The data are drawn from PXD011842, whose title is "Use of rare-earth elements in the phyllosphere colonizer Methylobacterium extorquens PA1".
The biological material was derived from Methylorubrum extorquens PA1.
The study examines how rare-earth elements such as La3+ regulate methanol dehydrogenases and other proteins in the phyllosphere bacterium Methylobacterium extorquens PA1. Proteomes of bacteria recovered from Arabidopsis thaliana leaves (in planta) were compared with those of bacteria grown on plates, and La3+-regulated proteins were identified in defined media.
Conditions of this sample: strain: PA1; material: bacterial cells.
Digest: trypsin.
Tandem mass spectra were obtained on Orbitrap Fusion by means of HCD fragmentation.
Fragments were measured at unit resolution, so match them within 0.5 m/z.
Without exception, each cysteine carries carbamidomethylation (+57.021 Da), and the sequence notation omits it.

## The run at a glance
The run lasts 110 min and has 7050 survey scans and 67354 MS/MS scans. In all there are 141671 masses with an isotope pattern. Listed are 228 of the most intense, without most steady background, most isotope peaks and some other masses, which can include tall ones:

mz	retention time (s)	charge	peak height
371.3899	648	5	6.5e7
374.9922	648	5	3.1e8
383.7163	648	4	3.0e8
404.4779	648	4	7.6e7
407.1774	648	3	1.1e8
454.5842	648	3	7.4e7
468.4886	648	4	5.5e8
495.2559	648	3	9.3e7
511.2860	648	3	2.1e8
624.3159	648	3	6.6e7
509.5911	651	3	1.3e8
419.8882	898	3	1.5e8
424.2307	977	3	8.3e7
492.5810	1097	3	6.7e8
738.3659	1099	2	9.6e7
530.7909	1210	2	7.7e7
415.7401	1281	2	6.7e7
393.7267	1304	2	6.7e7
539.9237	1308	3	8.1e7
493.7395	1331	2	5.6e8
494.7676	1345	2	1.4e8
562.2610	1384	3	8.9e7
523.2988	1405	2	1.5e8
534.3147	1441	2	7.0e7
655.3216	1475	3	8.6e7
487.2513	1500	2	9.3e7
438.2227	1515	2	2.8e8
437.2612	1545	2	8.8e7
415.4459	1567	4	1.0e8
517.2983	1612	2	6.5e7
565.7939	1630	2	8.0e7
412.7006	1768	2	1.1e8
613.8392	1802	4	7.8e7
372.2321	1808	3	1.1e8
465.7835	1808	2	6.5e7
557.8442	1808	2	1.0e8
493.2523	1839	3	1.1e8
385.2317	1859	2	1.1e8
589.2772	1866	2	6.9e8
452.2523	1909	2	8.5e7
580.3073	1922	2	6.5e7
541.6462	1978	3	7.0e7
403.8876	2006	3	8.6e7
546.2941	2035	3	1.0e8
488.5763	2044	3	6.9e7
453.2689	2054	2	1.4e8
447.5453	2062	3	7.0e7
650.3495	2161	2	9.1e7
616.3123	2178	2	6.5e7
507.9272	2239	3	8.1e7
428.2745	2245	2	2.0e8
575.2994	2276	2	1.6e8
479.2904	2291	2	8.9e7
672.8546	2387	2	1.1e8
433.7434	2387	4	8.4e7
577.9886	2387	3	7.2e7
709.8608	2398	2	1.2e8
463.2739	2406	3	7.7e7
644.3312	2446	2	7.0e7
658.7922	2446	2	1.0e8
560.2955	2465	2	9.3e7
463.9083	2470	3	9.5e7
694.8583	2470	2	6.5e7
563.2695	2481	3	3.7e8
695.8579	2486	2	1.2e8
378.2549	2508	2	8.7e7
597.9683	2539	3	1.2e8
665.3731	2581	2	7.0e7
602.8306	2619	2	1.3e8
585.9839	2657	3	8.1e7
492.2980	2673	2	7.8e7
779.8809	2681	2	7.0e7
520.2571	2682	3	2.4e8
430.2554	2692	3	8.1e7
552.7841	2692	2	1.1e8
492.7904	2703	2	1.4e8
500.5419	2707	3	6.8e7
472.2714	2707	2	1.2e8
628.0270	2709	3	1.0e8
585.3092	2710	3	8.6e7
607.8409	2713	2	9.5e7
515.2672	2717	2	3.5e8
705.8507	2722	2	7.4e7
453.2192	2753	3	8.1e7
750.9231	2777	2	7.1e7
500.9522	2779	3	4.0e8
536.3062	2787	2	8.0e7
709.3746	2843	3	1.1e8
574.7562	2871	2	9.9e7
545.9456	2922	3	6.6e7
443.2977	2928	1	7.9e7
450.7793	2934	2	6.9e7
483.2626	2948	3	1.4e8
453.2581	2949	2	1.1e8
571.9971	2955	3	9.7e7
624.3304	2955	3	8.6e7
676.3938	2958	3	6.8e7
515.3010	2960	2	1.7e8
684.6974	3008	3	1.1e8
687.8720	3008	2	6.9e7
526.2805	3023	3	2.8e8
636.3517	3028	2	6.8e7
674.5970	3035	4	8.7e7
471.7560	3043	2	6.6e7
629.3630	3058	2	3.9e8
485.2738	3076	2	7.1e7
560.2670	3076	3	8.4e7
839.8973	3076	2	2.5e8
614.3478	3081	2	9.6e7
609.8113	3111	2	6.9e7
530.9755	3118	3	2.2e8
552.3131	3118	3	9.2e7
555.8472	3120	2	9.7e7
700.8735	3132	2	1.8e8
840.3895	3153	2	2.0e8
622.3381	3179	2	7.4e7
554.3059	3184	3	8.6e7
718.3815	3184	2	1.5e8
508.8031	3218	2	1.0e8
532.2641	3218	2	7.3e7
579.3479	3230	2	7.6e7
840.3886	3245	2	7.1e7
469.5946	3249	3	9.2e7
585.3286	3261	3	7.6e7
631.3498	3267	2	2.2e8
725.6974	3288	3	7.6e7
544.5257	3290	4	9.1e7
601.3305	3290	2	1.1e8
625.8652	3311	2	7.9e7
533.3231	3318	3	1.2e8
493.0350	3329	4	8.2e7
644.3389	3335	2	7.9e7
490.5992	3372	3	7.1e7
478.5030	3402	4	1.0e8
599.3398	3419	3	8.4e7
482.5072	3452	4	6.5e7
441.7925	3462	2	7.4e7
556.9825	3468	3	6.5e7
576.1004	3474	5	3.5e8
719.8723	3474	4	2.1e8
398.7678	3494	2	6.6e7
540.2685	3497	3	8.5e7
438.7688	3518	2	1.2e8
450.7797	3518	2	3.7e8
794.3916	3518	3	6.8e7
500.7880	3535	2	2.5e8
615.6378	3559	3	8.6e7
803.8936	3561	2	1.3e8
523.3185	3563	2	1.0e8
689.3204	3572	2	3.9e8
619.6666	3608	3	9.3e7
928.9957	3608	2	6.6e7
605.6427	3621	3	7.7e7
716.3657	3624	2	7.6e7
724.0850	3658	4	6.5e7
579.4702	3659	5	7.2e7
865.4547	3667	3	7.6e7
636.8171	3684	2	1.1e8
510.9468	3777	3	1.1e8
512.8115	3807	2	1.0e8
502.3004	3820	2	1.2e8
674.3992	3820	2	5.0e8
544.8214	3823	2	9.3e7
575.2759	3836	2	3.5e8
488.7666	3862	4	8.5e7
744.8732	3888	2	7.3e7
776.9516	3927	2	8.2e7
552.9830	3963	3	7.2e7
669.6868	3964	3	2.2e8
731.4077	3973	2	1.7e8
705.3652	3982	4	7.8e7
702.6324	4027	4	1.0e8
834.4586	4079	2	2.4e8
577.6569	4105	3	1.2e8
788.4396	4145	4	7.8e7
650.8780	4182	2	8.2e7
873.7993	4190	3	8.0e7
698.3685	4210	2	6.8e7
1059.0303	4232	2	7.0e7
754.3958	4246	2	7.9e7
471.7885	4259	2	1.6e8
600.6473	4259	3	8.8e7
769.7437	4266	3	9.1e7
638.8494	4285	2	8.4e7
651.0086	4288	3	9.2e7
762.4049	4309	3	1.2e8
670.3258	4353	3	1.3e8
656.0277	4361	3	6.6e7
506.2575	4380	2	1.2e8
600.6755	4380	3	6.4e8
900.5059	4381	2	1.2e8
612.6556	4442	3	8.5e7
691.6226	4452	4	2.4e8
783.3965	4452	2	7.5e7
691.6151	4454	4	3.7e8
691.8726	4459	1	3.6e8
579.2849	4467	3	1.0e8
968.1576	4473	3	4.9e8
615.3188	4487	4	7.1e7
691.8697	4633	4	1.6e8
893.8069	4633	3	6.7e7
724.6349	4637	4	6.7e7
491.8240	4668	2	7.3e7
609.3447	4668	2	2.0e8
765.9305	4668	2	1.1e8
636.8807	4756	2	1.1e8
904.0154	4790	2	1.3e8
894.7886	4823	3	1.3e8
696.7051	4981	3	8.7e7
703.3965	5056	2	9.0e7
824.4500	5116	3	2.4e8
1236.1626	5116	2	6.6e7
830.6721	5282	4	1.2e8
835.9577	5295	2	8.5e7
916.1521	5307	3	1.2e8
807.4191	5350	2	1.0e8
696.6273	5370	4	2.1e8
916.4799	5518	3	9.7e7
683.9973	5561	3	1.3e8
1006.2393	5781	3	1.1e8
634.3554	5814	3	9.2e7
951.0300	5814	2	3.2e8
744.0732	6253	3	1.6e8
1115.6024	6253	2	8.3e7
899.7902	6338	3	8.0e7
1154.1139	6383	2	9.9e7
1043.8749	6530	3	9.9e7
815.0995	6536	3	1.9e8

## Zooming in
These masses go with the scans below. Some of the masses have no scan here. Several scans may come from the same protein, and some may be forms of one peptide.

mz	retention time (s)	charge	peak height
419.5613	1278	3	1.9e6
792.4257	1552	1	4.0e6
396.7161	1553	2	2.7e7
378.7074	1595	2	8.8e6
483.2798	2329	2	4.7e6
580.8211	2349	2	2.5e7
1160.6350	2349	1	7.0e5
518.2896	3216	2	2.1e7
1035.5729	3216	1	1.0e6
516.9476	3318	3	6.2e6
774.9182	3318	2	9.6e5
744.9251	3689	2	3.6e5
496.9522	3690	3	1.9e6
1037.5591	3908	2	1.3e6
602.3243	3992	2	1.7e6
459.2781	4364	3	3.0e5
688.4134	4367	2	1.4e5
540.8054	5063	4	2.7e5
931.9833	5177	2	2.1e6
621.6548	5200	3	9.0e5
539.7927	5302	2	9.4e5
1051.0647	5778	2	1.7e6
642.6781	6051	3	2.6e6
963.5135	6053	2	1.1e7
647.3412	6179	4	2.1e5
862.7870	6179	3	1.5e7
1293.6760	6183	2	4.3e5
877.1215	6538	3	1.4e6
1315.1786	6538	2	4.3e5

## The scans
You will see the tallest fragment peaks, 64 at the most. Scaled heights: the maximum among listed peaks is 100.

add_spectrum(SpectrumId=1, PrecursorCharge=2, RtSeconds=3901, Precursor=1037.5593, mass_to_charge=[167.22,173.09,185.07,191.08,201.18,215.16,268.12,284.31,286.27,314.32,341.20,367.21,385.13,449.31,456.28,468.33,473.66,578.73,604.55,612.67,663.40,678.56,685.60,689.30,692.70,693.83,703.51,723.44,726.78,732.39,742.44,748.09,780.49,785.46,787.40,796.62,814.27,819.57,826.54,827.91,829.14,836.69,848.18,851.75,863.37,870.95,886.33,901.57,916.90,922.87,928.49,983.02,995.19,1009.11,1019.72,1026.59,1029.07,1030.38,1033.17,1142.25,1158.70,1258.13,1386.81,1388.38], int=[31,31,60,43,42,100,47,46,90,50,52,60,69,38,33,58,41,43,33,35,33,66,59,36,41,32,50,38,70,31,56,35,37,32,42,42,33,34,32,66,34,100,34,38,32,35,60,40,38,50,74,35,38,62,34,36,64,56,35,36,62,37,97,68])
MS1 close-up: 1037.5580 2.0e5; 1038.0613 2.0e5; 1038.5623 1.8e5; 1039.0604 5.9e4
Peptide: IAVTSTM[+15.9949]GPGVKVEPSTVLTA
Certainty: confident
From: Large ribosomal subunit protein uL1 (rplA, A9W8M1, Methylorubrum extorquens)
Identified fragments:
185.07  b(2)
191.08  y(2)
284.31  b(3)
367.21  b(4)-H2O
385.13  b(4)
1030.38  b(11)
1158.70  b(12)
1386.81  b(14)

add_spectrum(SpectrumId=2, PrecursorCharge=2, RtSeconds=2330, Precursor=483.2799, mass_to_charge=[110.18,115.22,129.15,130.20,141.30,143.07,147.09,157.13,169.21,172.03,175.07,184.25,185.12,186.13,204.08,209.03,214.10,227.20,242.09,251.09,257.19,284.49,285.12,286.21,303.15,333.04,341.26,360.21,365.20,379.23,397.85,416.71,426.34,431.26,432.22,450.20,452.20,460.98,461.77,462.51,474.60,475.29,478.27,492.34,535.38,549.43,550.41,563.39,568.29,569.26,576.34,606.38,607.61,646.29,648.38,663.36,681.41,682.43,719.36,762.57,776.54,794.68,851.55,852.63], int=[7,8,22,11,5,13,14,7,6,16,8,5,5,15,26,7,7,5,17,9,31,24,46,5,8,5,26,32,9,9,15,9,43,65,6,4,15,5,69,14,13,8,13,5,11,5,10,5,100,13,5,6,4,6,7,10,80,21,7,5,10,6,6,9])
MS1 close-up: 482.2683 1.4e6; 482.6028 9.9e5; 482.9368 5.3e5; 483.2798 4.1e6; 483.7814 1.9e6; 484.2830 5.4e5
Peptide: [+43.0058]-AGIIHAGVGK
Certainty: probable
From: Large ribosomal subunit protein uL1 (rplA, A9W8M1, Methylorubrum extorquens)
Identified fragments:
110.18  imm H
129.15  y(1)-H2O
147.09  y(1)
172.03  b(2)
186.13  y(2)-H2O
204.08  y(2)
257.19  a(3)
285.12  b(3)
303.15  y(3)
341.26  y(7)²⁺
360.21  y(4)
397.85  y(8)²⁺
426.34  y(9)²⁺
431.26  y(5)
432.22  y(5)+i
535.38  b(5)
568.29  y(6)
569.26  y(6)+i
606.38  b(6)
663.36  b(7)
681.41  y(7)
682.43  y(7)+i
851.55  y(9)

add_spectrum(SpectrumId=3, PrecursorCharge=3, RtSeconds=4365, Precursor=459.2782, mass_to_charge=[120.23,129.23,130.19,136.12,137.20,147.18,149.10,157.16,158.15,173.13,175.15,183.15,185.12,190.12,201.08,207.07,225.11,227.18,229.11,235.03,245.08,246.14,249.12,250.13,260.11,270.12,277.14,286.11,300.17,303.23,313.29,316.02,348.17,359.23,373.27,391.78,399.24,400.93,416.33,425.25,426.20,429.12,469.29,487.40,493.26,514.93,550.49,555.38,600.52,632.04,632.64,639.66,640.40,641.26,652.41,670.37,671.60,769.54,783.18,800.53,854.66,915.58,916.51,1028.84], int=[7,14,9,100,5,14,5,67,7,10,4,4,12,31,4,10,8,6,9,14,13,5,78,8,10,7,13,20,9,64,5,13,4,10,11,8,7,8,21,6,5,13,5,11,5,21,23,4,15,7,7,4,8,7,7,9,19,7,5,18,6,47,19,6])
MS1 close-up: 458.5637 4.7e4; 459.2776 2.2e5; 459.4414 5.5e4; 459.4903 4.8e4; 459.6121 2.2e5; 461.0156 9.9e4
Peptide: LYAIDEAIKLVK
Certainty: confident
From: Large ribosomal subunit protein uL1 (rplA, A9W8M1, Methylorubrum extorquens)
Identified fragments:
129.23  y(1)-H2O
136.12  imm Y
147.18  y(1)
229.11  y(2)-NH3
249.12  a(2)
277.14  b(2)
348.17  b(3)
359.23  y(3)
391.78  y(7)-H2O²⁺
400.93  y(7)²⁺
469.29  y(4)-H2O
487.40  y(4)
514.93  y(9)²⁺
550.49  y(10)²⁺
600.52  y(5)
632.04  y(11)²⁺
671.60  y(6)
800.53  y(7)
915.58  y(8)
916.51  y(8)+i

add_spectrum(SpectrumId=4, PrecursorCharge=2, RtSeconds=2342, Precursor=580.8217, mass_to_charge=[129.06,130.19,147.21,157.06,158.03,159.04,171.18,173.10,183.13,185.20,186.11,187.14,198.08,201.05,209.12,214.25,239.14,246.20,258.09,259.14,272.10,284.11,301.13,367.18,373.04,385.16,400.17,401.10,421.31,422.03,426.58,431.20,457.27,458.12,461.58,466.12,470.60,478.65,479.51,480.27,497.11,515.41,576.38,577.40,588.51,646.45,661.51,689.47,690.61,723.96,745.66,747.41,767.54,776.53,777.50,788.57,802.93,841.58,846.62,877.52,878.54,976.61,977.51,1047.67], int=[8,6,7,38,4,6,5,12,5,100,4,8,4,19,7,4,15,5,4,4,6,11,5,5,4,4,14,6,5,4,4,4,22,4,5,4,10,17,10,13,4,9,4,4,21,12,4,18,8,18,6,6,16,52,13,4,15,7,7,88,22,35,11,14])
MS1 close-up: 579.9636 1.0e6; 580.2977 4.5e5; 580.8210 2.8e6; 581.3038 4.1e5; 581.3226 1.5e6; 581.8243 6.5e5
Compared with scan 1, this peptide measures about 913.48 Da lighter. Shared peaks include that scan's b(2), b(3) and b(4).
Peptide: IAVTSTMGPGVK
Certainty: confident
From: Large ribosomal subunit protein uL1 (rplA, A9W8M1, Methylorubrum extorquens)
Identified fragments:
147.21  y(1)
157.06  a(2)
185.20  b(2)
246.20  y(2)
284.11  b(3)
367.18  b(4)-H2O
385.16  b(4)
400.17  y(4)
457.27  y(5)
458.12  y(5)+i
515.41  y(11)-H2O²⁺
588.51  y(6)
689.47  y(7)
690.61  y(7)+i
776.53  y(8)
777.50  y(8)+i
877.52  y(9)
878.54  y(9)+i
976.61  y(10)
977.51  y(10)+i
1047.67  y(11)

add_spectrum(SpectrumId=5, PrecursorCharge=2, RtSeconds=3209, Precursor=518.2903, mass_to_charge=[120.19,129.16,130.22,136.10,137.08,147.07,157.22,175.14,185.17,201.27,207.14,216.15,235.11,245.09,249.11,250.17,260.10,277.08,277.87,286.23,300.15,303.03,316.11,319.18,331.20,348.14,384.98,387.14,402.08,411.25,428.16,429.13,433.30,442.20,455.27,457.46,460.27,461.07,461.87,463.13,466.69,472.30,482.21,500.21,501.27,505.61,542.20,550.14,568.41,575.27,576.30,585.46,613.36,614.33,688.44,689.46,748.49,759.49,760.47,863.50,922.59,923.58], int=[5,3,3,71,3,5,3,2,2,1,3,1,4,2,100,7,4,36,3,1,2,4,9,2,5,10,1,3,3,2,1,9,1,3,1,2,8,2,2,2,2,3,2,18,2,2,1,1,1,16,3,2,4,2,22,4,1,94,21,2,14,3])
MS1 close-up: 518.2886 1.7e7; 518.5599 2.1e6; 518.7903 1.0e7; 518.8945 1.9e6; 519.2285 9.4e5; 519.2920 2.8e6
Against scan 3, this peptide measures about 340.25 Da lighter. Shared peaks include that scan's b(2), b(3) and y(1). Moved by the same mass: that scan's y(6) to 331.20 (y(3) here), y(7) to 460.27 (y(4) here), y(8) to 575.27 (y(5) here).
Peptide: LYAIDEAIK
Certainty: confident
From: Large ribosomal subunit protein uL1 (rplA, A9W8M1, Methylorubrum extorquens)
Identified fragments:
129.16  y(1)-H2O
136.10  imm Y
147.07  y(1)
249.11  a(2)
277.08  b(2)
331.20  y(3)
348.14  b(3)
442.20  y(4)-H2O
460.27  y(4)
575.27  y(5)
576.30  b(5)
688.44  y(6)
689.46  y(6)+i
759.49  y(7)
760.47  y(7)+i
922.59  y(8)
923.58  y(8)+i

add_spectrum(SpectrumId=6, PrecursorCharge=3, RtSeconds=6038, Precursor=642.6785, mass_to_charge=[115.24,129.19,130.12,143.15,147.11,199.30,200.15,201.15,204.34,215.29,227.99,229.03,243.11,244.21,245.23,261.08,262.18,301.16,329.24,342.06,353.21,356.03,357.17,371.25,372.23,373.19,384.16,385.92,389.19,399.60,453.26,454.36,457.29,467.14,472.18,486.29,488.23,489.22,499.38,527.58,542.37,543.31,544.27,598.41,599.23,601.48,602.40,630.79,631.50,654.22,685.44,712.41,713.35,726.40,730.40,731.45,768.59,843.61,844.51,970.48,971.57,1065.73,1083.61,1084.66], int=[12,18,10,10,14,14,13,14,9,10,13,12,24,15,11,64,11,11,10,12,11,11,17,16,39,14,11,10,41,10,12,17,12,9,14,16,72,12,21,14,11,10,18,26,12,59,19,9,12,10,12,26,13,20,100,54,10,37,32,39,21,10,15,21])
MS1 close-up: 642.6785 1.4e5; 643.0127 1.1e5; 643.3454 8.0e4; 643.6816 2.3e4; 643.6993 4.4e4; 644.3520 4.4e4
Peptide: AAGADIVGAEDLLEIVQGGK
Certainty: confident
From: Large ribosomal subunit protein uL1 (rplA, A9W8M1, Methylorubrum extorquens)
Identified fragments:
129.19  y(1)-H2O
143.15  b(2)
147.11  y(1)
204.34  y(2)
243.11  y(3)-H2O or a(4)
261.08  y(3)
371.25  y(4)-H2O
372.23  y(4)-NH3
373.19  y(4)-NH3+i
389.19  y(4)
488.23  y(5)
489.22  y(5)+i
499.38  b(6)
542.37  b(12)²⁺
598.41  b(7)
599.23  b(7)+i
601.48  y(6)
602.40  y(6)+i
712.41  y(7)-H2O
713.35  y(7)-H2O+i
726.40  b(9)
730.40  y(7)
731.45  y(7)+i
843.61  y(8)
970.48  b(11)
971.57  b(11)+i
1083.61  b(12)

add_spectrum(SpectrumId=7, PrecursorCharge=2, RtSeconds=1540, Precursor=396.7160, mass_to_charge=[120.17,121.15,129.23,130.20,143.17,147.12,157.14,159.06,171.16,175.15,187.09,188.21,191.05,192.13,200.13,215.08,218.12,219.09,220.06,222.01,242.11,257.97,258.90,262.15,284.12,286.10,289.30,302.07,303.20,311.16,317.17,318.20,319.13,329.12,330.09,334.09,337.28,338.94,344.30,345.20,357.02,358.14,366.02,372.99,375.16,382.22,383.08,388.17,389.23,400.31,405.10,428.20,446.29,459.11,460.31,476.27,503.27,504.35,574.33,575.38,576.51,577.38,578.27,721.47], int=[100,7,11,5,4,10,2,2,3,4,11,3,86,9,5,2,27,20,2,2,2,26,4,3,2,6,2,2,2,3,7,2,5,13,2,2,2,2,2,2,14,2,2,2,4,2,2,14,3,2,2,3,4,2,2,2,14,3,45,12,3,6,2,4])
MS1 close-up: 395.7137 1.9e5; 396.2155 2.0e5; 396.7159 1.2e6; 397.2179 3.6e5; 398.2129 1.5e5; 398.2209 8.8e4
Peptide: AFADAVAK
Certainty: confident
From: Large ribosomal subunit protein uL1 (rplA, A9W8M1, Methylorubrum extorquens)
Identified fragments:
120.17  imm F
147.12  y(1)
191.05  a(2)
200.13  y(2)-H2O
218.12  y(2)
219.09  b(2)
262.15  a(3)
317.17  y(3)
405.10  b(4)
503.27  y(5)
504.35  y(5)+i
574.33  y(6)
575.38  y(6)+i
721.47  y(7)

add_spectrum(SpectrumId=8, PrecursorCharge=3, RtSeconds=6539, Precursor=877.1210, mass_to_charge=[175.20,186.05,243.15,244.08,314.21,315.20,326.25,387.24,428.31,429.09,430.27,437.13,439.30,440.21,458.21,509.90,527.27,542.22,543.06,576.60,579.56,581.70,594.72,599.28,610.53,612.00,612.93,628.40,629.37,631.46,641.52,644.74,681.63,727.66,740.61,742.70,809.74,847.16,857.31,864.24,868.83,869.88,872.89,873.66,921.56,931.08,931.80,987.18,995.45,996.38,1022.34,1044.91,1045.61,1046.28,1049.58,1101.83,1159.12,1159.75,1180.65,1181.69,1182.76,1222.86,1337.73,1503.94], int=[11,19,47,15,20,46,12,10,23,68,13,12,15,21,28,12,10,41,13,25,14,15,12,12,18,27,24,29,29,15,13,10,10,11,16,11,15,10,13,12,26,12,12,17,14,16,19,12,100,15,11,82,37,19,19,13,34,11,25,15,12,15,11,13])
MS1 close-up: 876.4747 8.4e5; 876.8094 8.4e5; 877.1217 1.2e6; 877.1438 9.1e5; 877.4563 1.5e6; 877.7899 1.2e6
Peptide: [+43.0058]-AAGADIVGAEDLLEIVQGGKIEFDR
Certainty: probable
From: Large ribosomal subunit protein uL1 (rplA, A9W8M1, Methylorubrum extorquens)
Identified fragments:
175.20  y(1)
186.05  b(2)
243.15  b(3)
314.21  b(4)
429.09  b(5)
430.27  b(5)+i
437.13  y(3)
542.22  b(6)
543.06  b(6)+i
631.46  y(11)²⁺
644.74  y(17)³⁺
921.56  y(8)
931.08  y(16)²⁺
995.45  b(11)-H2O or y(18)²⁺
1044.91  y(19)²⁺
1049.58  y(9)
1222.86  y(23)²⁺
1503.94  y(13)

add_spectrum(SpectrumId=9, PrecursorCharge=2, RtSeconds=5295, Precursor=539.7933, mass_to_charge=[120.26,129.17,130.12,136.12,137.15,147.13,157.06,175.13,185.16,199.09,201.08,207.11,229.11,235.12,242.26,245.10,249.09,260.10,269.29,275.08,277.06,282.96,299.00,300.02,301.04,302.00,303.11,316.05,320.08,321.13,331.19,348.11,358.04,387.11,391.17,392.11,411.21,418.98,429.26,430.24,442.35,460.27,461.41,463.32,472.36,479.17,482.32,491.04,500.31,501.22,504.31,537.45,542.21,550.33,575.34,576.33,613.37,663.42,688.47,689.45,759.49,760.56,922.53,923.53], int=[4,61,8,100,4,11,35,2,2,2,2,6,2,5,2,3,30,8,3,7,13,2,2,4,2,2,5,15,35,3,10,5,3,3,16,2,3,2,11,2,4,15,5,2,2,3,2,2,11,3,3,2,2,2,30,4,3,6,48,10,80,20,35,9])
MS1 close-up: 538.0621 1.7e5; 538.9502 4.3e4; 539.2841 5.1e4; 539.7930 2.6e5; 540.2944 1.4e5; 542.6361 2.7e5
Relative to scan 5, this peptide measures about 43.01 Da heavier. Shared peaks include scan 5's y(1), y(3), y(4), y(5), y(6), y(7) and y(8). Moved by the same mass: scan 5's b(2) to 320.08, b(3) to 391.17.
Peptide: [+43.0058]-LYAIDEAIK
Certainty: probable
From: Large ribosomal subunit protein uL1 (rplA, A9W8M1, Methylorubrum extorquens)
Identified fragments:
129.17  a(1)
136.12  imm Y
147.13  y(1)
157.06  b(1)
260.10  y(2)
320.08  b(2)
331.19  y(3)
391.17  b(3)
392.11  b(3)+i
442.35  y(4)-H2O
460.27  y(4)
461.41  y(4)+i
504.31  b(4)
575.34  y(5)
576.33  y(5)+i
688.47  y(6)
689.45  y(6)+i
759.49  y(7)
760.56  y(7)+i
922.53  y(8)
923.53  y(8)+i

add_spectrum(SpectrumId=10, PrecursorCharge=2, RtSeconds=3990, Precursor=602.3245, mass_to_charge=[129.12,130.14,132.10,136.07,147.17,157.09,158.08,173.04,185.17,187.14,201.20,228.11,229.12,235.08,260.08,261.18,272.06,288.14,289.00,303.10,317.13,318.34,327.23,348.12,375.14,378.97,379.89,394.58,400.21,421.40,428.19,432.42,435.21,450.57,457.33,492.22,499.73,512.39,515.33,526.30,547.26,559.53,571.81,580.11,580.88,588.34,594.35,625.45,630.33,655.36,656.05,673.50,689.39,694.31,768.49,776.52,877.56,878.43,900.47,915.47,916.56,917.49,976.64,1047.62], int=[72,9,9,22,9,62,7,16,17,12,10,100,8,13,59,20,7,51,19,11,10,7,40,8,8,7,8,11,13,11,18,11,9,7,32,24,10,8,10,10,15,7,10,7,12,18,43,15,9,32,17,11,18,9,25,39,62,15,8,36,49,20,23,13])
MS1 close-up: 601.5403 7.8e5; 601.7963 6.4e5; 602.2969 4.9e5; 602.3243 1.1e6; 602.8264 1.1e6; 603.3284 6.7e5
Compared with scan 4, the neutral mass is about 43.01 Da heavier. Shared peaks include that scan's y(4), y(5), y(6), y(7), y(8), y(9), y(10) and y(11). Shifted by that mass: that scan's b(2) to 228.11, b(3) to 327.23, b(4) to 428.19.
Peptide: [+43.0058]-IAVTSTMGPGVK
Certainty: probable
From: Large ribosomal subunit protein uL1 (rplA, A9W8M1, Methylorubrum extorquens)
Identified fragments:
129.12  a(1)
147.17  y(1)
157.09  b(1)
228.11  b(2)
303.10  y(3)
327.23  b(3)
379.89  y(8)-H2O²⁺
400.21  y(4)
428.19  b(4)
457.33  y(5)
515.33  b(5)
588.34  y(6)
689.39  y(7)
776.52  y(8)
877.56  y(9)
878.43  y(9)+i
976.64  y(10)
1047.62  y(11)

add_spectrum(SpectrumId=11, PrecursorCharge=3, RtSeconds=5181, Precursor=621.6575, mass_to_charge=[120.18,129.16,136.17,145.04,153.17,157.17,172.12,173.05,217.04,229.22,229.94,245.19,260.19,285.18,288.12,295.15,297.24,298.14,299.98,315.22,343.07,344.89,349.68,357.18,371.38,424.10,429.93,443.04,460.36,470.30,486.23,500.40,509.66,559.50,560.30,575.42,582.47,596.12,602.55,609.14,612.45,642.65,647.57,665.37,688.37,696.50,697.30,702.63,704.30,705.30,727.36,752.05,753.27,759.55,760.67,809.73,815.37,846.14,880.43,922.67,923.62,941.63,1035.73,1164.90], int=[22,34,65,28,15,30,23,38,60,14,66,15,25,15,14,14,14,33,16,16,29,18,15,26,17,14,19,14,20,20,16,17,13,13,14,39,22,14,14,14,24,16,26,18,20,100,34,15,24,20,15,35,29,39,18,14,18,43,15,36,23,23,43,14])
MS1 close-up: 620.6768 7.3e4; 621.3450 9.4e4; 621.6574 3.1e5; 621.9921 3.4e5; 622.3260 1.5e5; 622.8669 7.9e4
Compared with scan 9, this peptide measures about 784.38 Da heavier. The peaks in common include that scan's y(2), y(4), y(5), y(6), y(7) and y(8). Moved by the same mass: that scan's b(1) to 941.63 (b(8) here).
Peptide: [+43.0058]-EGLEPMKLYAIDEAIK
Certainty: probable
From: Large ribosomal subunit protein uL1 (rplA, A9W8M1, Methylorubrum extorquens)
Identified fragments:
129.16  y(1)-H2O
136.17  imm Y
145.04  a(1)
173.05  b(1)
229.94  b(2)
260.19  y(2)
315.22  a(3)
343.07  b(3)
344.89  y(6)²⁺
460.36  y(4)
575.42  y(5)
582.47  y(10)²⁺
688.37  y(6)
696.50  y(12)²⁺
702.63  b(12)²⁺
759.55  y(7)
760.67  y(7)+i
846.14  y(15)²⁺
922.67  y(8)
923.62  y(8)+i
941.63  b(8)
1035.73  y(9)

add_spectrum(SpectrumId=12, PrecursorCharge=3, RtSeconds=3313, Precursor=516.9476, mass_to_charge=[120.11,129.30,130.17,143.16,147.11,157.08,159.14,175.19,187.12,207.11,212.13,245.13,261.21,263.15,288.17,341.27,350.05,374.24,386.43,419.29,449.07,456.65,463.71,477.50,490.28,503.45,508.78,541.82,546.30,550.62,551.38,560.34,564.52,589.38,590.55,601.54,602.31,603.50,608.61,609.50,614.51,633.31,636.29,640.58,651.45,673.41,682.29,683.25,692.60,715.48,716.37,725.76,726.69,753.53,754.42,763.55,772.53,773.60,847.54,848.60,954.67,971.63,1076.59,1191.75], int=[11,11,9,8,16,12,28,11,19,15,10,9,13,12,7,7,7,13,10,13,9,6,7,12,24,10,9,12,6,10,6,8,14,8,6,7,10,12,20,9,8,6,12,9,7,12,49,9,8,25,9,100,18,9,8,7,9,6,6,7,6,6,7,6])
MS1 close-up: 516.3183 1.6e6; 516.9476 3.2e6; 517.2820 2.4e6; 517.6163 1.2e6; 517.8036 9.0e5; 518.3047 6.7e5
Peptide: VSFDEQKLVENIK
Certainty: probable
From: Large ribosomal subunit protein uL1 (rplA, A9W8M1, Methylorubrum extorquens)
Identified fragments:
120.11  imm F
147.11  y(1)
159.14  a(2)
187.12  b(2)
374.24  y(3)
449.07  b(4)
477.50  y(8)-H2O²⁺
503.45  y(4)
541.82  y(9)-H2O²⁺
560.34  b(5)-H2O
602.31  y(5)
608.61  y(10)²⁺
636.29  b(11)-H2O²⁺
682.29  y(11)²⁺
715.48  y(6)
716.37  y(6)+i
725.76  y(12)²⁺
971.63  y(8)

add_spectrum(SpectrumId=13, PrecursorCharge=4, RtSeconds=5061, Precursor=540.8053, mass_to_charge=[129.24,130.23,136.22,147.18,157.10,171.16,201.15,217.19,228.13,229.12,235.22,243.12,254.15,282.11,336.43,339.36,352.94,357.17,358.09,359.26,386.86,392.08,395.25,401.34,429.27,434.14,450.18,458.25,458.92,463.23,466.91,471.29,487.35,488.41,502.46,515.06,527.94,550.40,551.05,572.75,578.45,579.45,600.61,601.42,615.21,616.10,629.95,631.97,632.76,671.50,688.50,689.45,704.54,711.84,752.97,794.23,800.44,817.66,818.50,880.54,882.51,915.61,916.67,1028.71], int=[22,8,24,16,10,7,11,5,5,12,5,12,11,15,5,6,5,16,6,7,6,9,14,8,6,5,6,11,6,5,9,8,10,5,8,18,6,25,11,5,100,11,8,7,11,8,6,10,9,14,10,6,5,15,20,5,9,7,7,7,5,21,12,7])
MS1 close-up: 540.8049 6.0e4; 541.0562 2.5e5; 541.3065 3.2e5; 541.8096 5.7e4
Compared with scan 3, this peptide measures about 784.38 Da heavier. Recurring here: scan 3's y(4), y(5), y(6), y(7), y(8), y(9)²⁺, y(10)²⁺ and y(11)²⁺.
Peptide: EGLEPMKLYAIDEAIKLVK
Certainty: confident
From: Large ribosomal subunit protein uL1 (rplA, A9W8M1, Methylorubrum extorquens)
Identified fragments:
129.24  y(1)-H2O
136.22  imm Y
147.18  y(1)
228.13  y(2)-H2O
229.12  y(2)-NH3
282.11  b(3)-H2O
336.43  y(6)²⁺
359.26  y(3)
429.27  b(4)
458.25  y(8)²⁺
487.35  y(4)
515.06  y(9)²⁺
550.40  y(10)²⁺
578.45  y(15)³⁺
600.61  y(5)
631.97  y(11)²⁺
671.50  y(6)
688.50  y(12)²⁺
800.44  y(7)
880.54  b(8)-H2O
915.61  y(8)
916.67  y(8)+i
1028.71  y(9)

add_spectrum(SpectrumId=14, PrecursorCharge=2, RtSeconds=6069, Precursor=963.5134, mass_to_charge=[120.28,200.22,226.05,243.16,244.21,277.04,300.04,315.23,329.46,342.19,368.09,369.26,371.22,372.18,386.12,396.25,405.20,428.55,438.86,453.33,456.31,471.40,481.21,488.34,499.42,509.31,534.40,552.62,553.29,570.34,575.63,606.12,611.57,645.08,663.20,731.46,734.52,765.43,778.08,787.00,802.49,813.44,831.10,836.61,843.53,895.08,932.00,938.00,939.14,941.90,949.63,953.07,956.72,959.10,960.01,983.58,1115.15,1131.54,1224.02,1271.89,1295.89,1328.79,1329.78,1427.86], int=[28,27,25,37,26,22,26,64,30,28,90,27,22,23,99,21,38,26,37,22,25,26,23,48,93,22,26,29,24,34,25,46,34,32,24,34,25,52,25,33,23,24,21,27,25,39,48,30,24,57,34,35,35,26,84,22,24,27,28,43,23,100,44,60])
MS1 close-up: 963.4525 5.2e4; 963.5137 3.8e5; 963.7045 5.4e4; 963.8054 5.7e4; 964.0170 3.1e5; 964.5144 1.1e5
Same neutral mass as scan 6, in a different charge state. Recurring here: that scan's b(6), y(5) and y(8).
Peptide: AAGADIVGAEDLLEIVQGGK
Certainty: probable
From: Large ribosomal subunit protein uL1 (rplA, A9W8M1, Methylorubrum extorquens)
Identified fragments:
200.22  b(3)
243.16  y(3)-H2O or a(4)
368.09  b(5)-H2O
369.26  b(5)-H2O+i
371.22  y(4)-H2O
372.18  y(4)-NH3
386.12  b(5)
471.40  a(6) or y(5)-NH3
481.21  b(6)-H2O
488.34  y(5)
499.42  b(6)
843.53  y(8)
956.72  y(9)
1271.89  y(12)
1328.79  y(13)
1329.78  y(13)+i
1427.86  y(14)

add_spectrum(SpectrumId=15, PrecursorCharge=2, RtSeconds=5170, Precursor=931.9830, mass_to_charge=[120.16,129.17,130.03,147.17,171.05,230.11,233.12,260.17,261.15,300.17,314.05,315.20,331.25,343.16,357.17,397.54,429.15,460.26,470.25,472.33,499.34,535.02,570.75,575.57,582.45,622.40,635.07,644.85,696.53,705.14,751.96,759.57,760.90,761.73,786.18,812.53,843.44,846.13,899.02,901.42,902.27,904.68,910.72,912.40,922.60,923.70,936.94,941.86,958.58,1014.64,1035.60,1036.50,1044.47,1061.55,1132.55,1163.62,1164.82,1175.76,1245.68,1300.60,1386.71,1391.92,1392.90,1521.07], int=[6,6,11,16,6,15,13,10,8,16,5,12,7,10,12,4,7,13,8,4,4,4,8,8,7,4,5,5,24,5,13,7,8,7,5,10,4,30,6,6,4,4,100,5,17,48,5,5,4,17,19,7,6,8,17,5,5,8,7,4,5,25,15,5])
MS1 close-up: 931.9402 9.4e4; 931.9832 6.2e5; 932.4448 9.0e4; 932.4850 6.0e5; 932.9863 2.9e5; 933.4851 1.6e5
The same neutral mass as scan 11, in a different charge state and at about the same time. The peaks in common include that scan's y(2), y(4), y(7), y(8), y(9), y(10)²⁺, y(12)²⁺ and y(15)²⁺.
Peptide: [+43.0058]-EGLEPMKLYAIDEAIK
Certainty: probable
From: Large ribosomal subunit protein uL1 (rplA, A9W8M1, Methylorubrum extorquens)
Identified fragments:
129.17  y(1)-H2O
130.03  y(1)-NH3
147.17  y(1)
230.11  b(2)
260.17  y(2)
315.20  a(3)
331.25  y(3)
343.16  b(3)
460.26  y(4)
472.33  b(4)
582.45  y(10)²⁺
644.85  b(11)²⁺
696.53  y(12)²⁺
751.96  y(13)-H2O²⁺
759.57  y(7)
760.90  y(13)²⁺
846.13  y(15)²⁺
922.60  y(8)
1035.60  y(9)
1036.50  y(9)+i
1163.62  y(10)
1175.76  b(10)
1386.71  b(12)-NH3
1391.92  y(12)
1392.90  y(12)+i

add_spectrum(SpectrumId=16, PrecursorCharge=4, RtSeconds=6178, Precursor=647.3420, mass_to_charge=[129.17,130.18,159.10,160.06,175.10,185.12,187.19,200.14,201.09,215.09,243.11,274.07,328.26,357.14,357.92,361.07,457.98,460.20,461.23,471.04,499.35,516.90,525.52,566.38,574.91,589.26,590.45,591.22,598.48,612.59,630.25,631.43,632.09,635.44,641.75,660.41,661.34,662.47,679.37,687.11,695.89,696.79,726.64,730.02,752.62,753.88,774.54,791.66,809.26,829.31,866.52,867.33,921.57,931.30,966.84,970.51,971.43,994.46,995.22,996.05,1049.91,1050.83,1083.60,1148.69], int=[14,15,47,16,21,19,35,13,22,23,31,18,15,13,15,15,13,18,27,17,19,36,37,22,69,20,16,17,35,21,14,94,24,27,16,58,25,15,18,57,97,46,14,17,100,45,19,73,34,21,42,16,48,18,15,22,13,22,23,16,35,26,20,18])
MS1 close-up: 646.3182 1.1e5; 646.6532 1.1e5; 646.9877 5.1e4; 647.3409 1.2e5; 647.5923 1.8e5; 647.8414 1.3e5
Relative to scan 8, the neutral mass is about 43.00 Da lighter. The peaks in common include that scan's y(1), y(8), y(9), y(11)²⁺ and y(16)²⁺. Shifted by that mass: scan 8's b(3) to 200.14, b(6) to 499.35.
Peptide: AAGADIVGAEDLLEIVQGGKIEFDR
Certainty: confident
From: Large ribosomal subunit protein uL1 (rplA, A9W8M1, Methylorubrum extorquens)
Identified fragments:
175.10  y(1)
200.14  b(3)
499.35  b(6)
525.52  y(9)²⁺
566.38  y(4)
574.91  y(10)²⁺
598.48  b(7)
631.43  y(11)²⁺
679.37  y(5)
695.89  y(12)²⁺
726.64  b(9)
752.62  y(13)²⁺
809.26  y(14)²⁺
866.52  y(15)²⁺
921.57  y(8)
931.30  y(16)²⁺
966.84  y(17)²⁺
970.51  b(11)
971.43  b(11)+i
995.22  y(18)²⁺
1049.91  y(9)
1050.83  y(9)+i
1083.60  b(12)
1148.69  y(10)

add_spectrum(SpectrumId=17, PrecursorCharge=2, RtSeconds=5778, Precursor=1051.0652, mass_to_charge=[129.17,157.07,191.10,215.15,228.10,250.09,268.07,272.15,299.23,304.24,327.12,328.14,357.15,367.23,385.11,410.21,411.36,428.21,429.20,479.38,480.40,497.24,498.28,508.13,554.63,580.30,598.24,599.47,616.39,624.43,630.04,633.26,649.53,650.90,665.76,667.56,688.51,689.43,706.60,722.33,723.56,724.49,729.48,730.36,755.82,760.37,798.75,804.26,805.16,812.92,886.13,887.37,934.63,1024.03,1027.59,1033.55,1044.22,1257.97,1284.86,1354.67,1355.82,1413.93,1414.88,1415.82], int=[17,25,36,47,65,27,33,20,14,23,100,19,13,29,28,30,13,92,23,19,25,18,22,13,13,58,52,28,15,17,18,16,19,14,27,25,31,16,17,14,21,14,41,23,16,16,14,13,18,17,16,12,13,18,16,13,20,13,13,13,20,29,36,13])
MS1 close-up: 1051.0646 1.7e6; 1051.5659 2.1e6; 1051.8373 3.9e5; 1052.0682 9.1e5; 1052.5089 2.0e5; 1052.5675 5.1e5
Compared with scan 10, the neutral mass is about 897.48 Da heavier. The peaks in common include that scan's b(1), b(2), b(3) and b(4). Shifted by that mass: that scan's y(5) to 1354.67 (y(14) here).
Peptide: [+43.0058]-IAVTSTMGPGVKVEPSTVLTA
Certainty: probable
From: Large ribosomal subunit protein uL1 (rplA, A9W8M1, Methylorubrum extorquens)
Identified fragments:
129.17  a(1)
157.07  b(1)
191.10  y(2)
228.10  b(2)
299.23  a(3)
304.24  y(3)
327.12  b(3)
410.21  b(4)-H2O
428.21  b(4)
429.20  b(4)+i
497.24  b(5)-H2O
598.24  b(6)-H2O
616.39  b(6)
649.53  y(13)²⁺
688.51  y(7)
689.43  y(7)+i
729.48  b(7)-H2O
730.36  b(7)-H2O+i
804.26  b(8)
1027.59  y(10)-NH3
1354.67  y(14)

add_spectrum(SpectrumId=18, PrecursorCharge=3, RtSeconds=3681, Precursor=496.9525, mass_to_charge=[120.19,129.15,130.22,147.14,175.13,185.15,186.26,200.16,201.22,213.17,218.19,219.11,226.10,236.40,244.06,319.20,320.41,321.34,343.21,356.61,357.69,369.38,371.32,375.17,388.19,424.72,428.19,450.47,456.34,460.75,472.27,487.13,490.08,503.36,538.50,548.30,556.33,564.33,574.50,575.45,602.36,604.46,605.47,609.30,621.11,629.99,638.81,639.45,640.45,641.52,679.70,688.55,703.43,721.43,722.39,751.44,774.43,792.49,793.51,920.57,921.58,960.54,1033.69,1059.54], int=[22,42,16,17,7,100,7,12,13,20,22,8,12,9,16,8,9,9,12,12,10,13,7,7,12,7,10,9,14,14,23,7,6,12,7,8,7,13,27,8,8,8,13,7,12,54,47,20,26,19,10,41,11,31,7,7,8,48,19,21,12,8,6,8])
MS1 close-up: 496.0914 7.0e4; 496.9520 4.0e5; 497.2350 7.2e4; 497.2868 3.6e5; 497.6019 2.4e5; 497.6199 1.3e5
Against scan 7, the neutral mass is about 696.42 Da heavier. Recurring here: scan 7's y(1), y(2), y(5) and y(7).
Peptide: LVENIKAFADAVAK
Certainty: confident
From: Large ribosomal subunit protein uL1 (rplA, A9W8M1, Methylorubrum extorquens)
Identified fragments:
120.19  imm F
129.15  y(1)-H2O
147.14  y(1)
185.15  a(2)
200.16  y(2)-H2O
213.17  b(2)
218.19  y(2)
371.32  y(4)-NH3
456.34  b(4)
460.75  y(9)²⁺
503.36  y(5)
556.33  y(6)-H2O
574.50  y(11)²⁺ or y(6)
629.99  y(12)-H2O²⁺
638.81  y(12)²⁺
688.55  y(13)²⁺
703.43  y(7)-H2O
721.43  y(7)
722.39  y(7)+i
751.44  b(7)-NH3
774.43  y(8)-H2O
792.49  y(8)
793.51  y(8)+i
920.57  y(9)
921.58  y(9)+i
1033.69  y(10)

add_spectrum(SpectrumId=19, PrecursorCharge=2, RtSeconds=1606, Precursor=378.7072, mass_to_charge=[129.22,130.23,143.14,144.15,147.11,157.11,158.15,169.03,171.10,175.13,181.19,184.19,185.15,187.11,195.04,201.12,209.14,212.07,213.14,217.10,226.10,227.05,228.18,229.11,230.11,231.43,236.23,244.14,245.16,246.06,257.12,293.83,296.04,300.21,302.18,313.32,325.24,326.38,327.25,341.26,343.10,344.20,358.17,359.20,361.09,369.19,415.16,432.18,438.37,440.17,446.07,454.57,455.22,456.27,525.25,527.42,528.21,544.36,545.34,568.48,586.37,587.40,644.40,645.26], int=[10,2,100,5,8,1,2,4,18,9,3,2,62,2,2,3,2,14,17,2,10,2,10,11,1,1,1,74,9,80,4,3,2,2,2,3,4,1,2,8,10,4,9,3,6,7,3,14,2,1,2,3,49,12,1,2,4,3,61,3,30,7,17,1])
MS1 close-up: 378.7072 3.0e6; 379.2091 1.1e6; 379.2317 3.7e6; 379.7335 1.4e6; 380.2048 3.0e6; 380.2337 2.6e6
Peptide: GLMPNPK
Certainty: likely
From: Large ribosomal subunit protein uL1 (rplA, A9W8M1, Methylorubrum extorquens), if the peptide is right
Identified fragments:
143.14  a(2)
147.11  y(1)
171.10  b(2)
226.10  y(2)-H2O
228.18  y(4)²⁺
244.14  y(2)
302.18  b(3)
358.17  y(3)
359.20  y(3)+i
455.22  y(4)
456.27  y(4)+i
586.37  y(5)
587.40  y(5)+i

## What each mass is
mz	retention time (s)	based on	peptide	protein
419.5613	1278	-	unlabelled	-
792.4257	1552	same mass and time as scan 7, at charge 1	AFADAVAK	rplA
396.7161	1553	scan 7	AFADAVAK	rplA
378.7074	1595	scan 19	GLMPNPK (uncertain)	rplA, if the peptide is right
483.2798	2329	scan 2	[+43.0058]-AGIIHAGVGK	rplA
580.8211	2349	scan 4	IAVTSTMGPGVK	rplA
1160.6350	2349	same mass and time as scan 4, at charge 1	IAVTSTMGPGVK	rplA
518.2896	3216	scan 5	LYAIDEAIK	rplA
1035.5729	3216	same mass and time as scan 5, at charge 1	LYAIDEAIK	rplA
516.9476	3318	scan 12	VSFDEQKLVENIK	rplA
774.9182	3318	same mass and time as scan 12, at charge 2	VSFDEQKLVENIK	rplA
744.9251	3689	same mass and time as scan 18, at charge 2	LVENIKAFADAVAK	rplA
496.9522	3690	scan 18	LVENIKAFADAVAK	rplA
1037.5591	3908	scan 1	IAVTSTM[+15.9949]GPGVKVEPSTVLTA	rplA
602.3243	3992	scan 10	[+43.0058]-IAVTSTMGPGVK	rplA
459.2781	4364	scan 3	LYAIDEAIKLVK	rplA
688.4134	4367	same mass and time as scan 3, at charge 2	LYAIDEAIKLVK	rplA
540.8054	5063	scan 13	EGLEPMKLYAIDEAIKLVK	rplA
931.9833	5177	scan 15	[+43.0058]-EGLEPMKLYAIDEAIK	rplA
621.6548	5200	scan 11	[+43.0058]-EGLEPMKLYAIDEAIK	rplA
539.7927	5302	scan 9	[+43.0058]-LYAIDEAIK	rplA
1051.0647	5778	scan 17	[+43.0058]-IAVTSTMGPGVKVEPSTVLTA	rplA
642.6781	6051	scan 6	AAGADIVGAEDLLEIVQGGK	rplA
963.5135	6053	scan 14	AAGADIVGAEDLLEIVQGGK	rplA
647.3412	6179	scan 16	AAGADIVGAEDLLEIVQGGKIEFDR	rplA
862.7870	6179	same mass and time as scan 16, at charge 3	AAGADIVGAEDLLEIVQGGKIEFDR	rplA
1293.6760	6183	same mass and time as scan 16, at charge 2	AAGADIVGAEDLLEIVQGGKIEFDR	rplA
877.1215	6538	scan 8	[+43.0058]-AAGADIVGAEDLLEIVQGGKIEFDR	rplA
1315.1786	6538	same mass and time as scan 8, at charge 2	[+43.0058]-AAGADIVGAEDLLEIVQGGKIEFDR	rplA

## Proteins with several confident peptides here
- Scans 1, 2, 3, 4, 5, 6, 7, 8, 9, 10, 11, 12, 13, 14, 15, 16, 17 and 18: 12 peptides of Large ribosomal subunit protein uL1 (rplA, A9W8M1, Methylorubrum extorquens). These scans cover residues 13-31, 89-113, 168-198 and 212-232 of its 232 residues. Scan 19 may belong here too.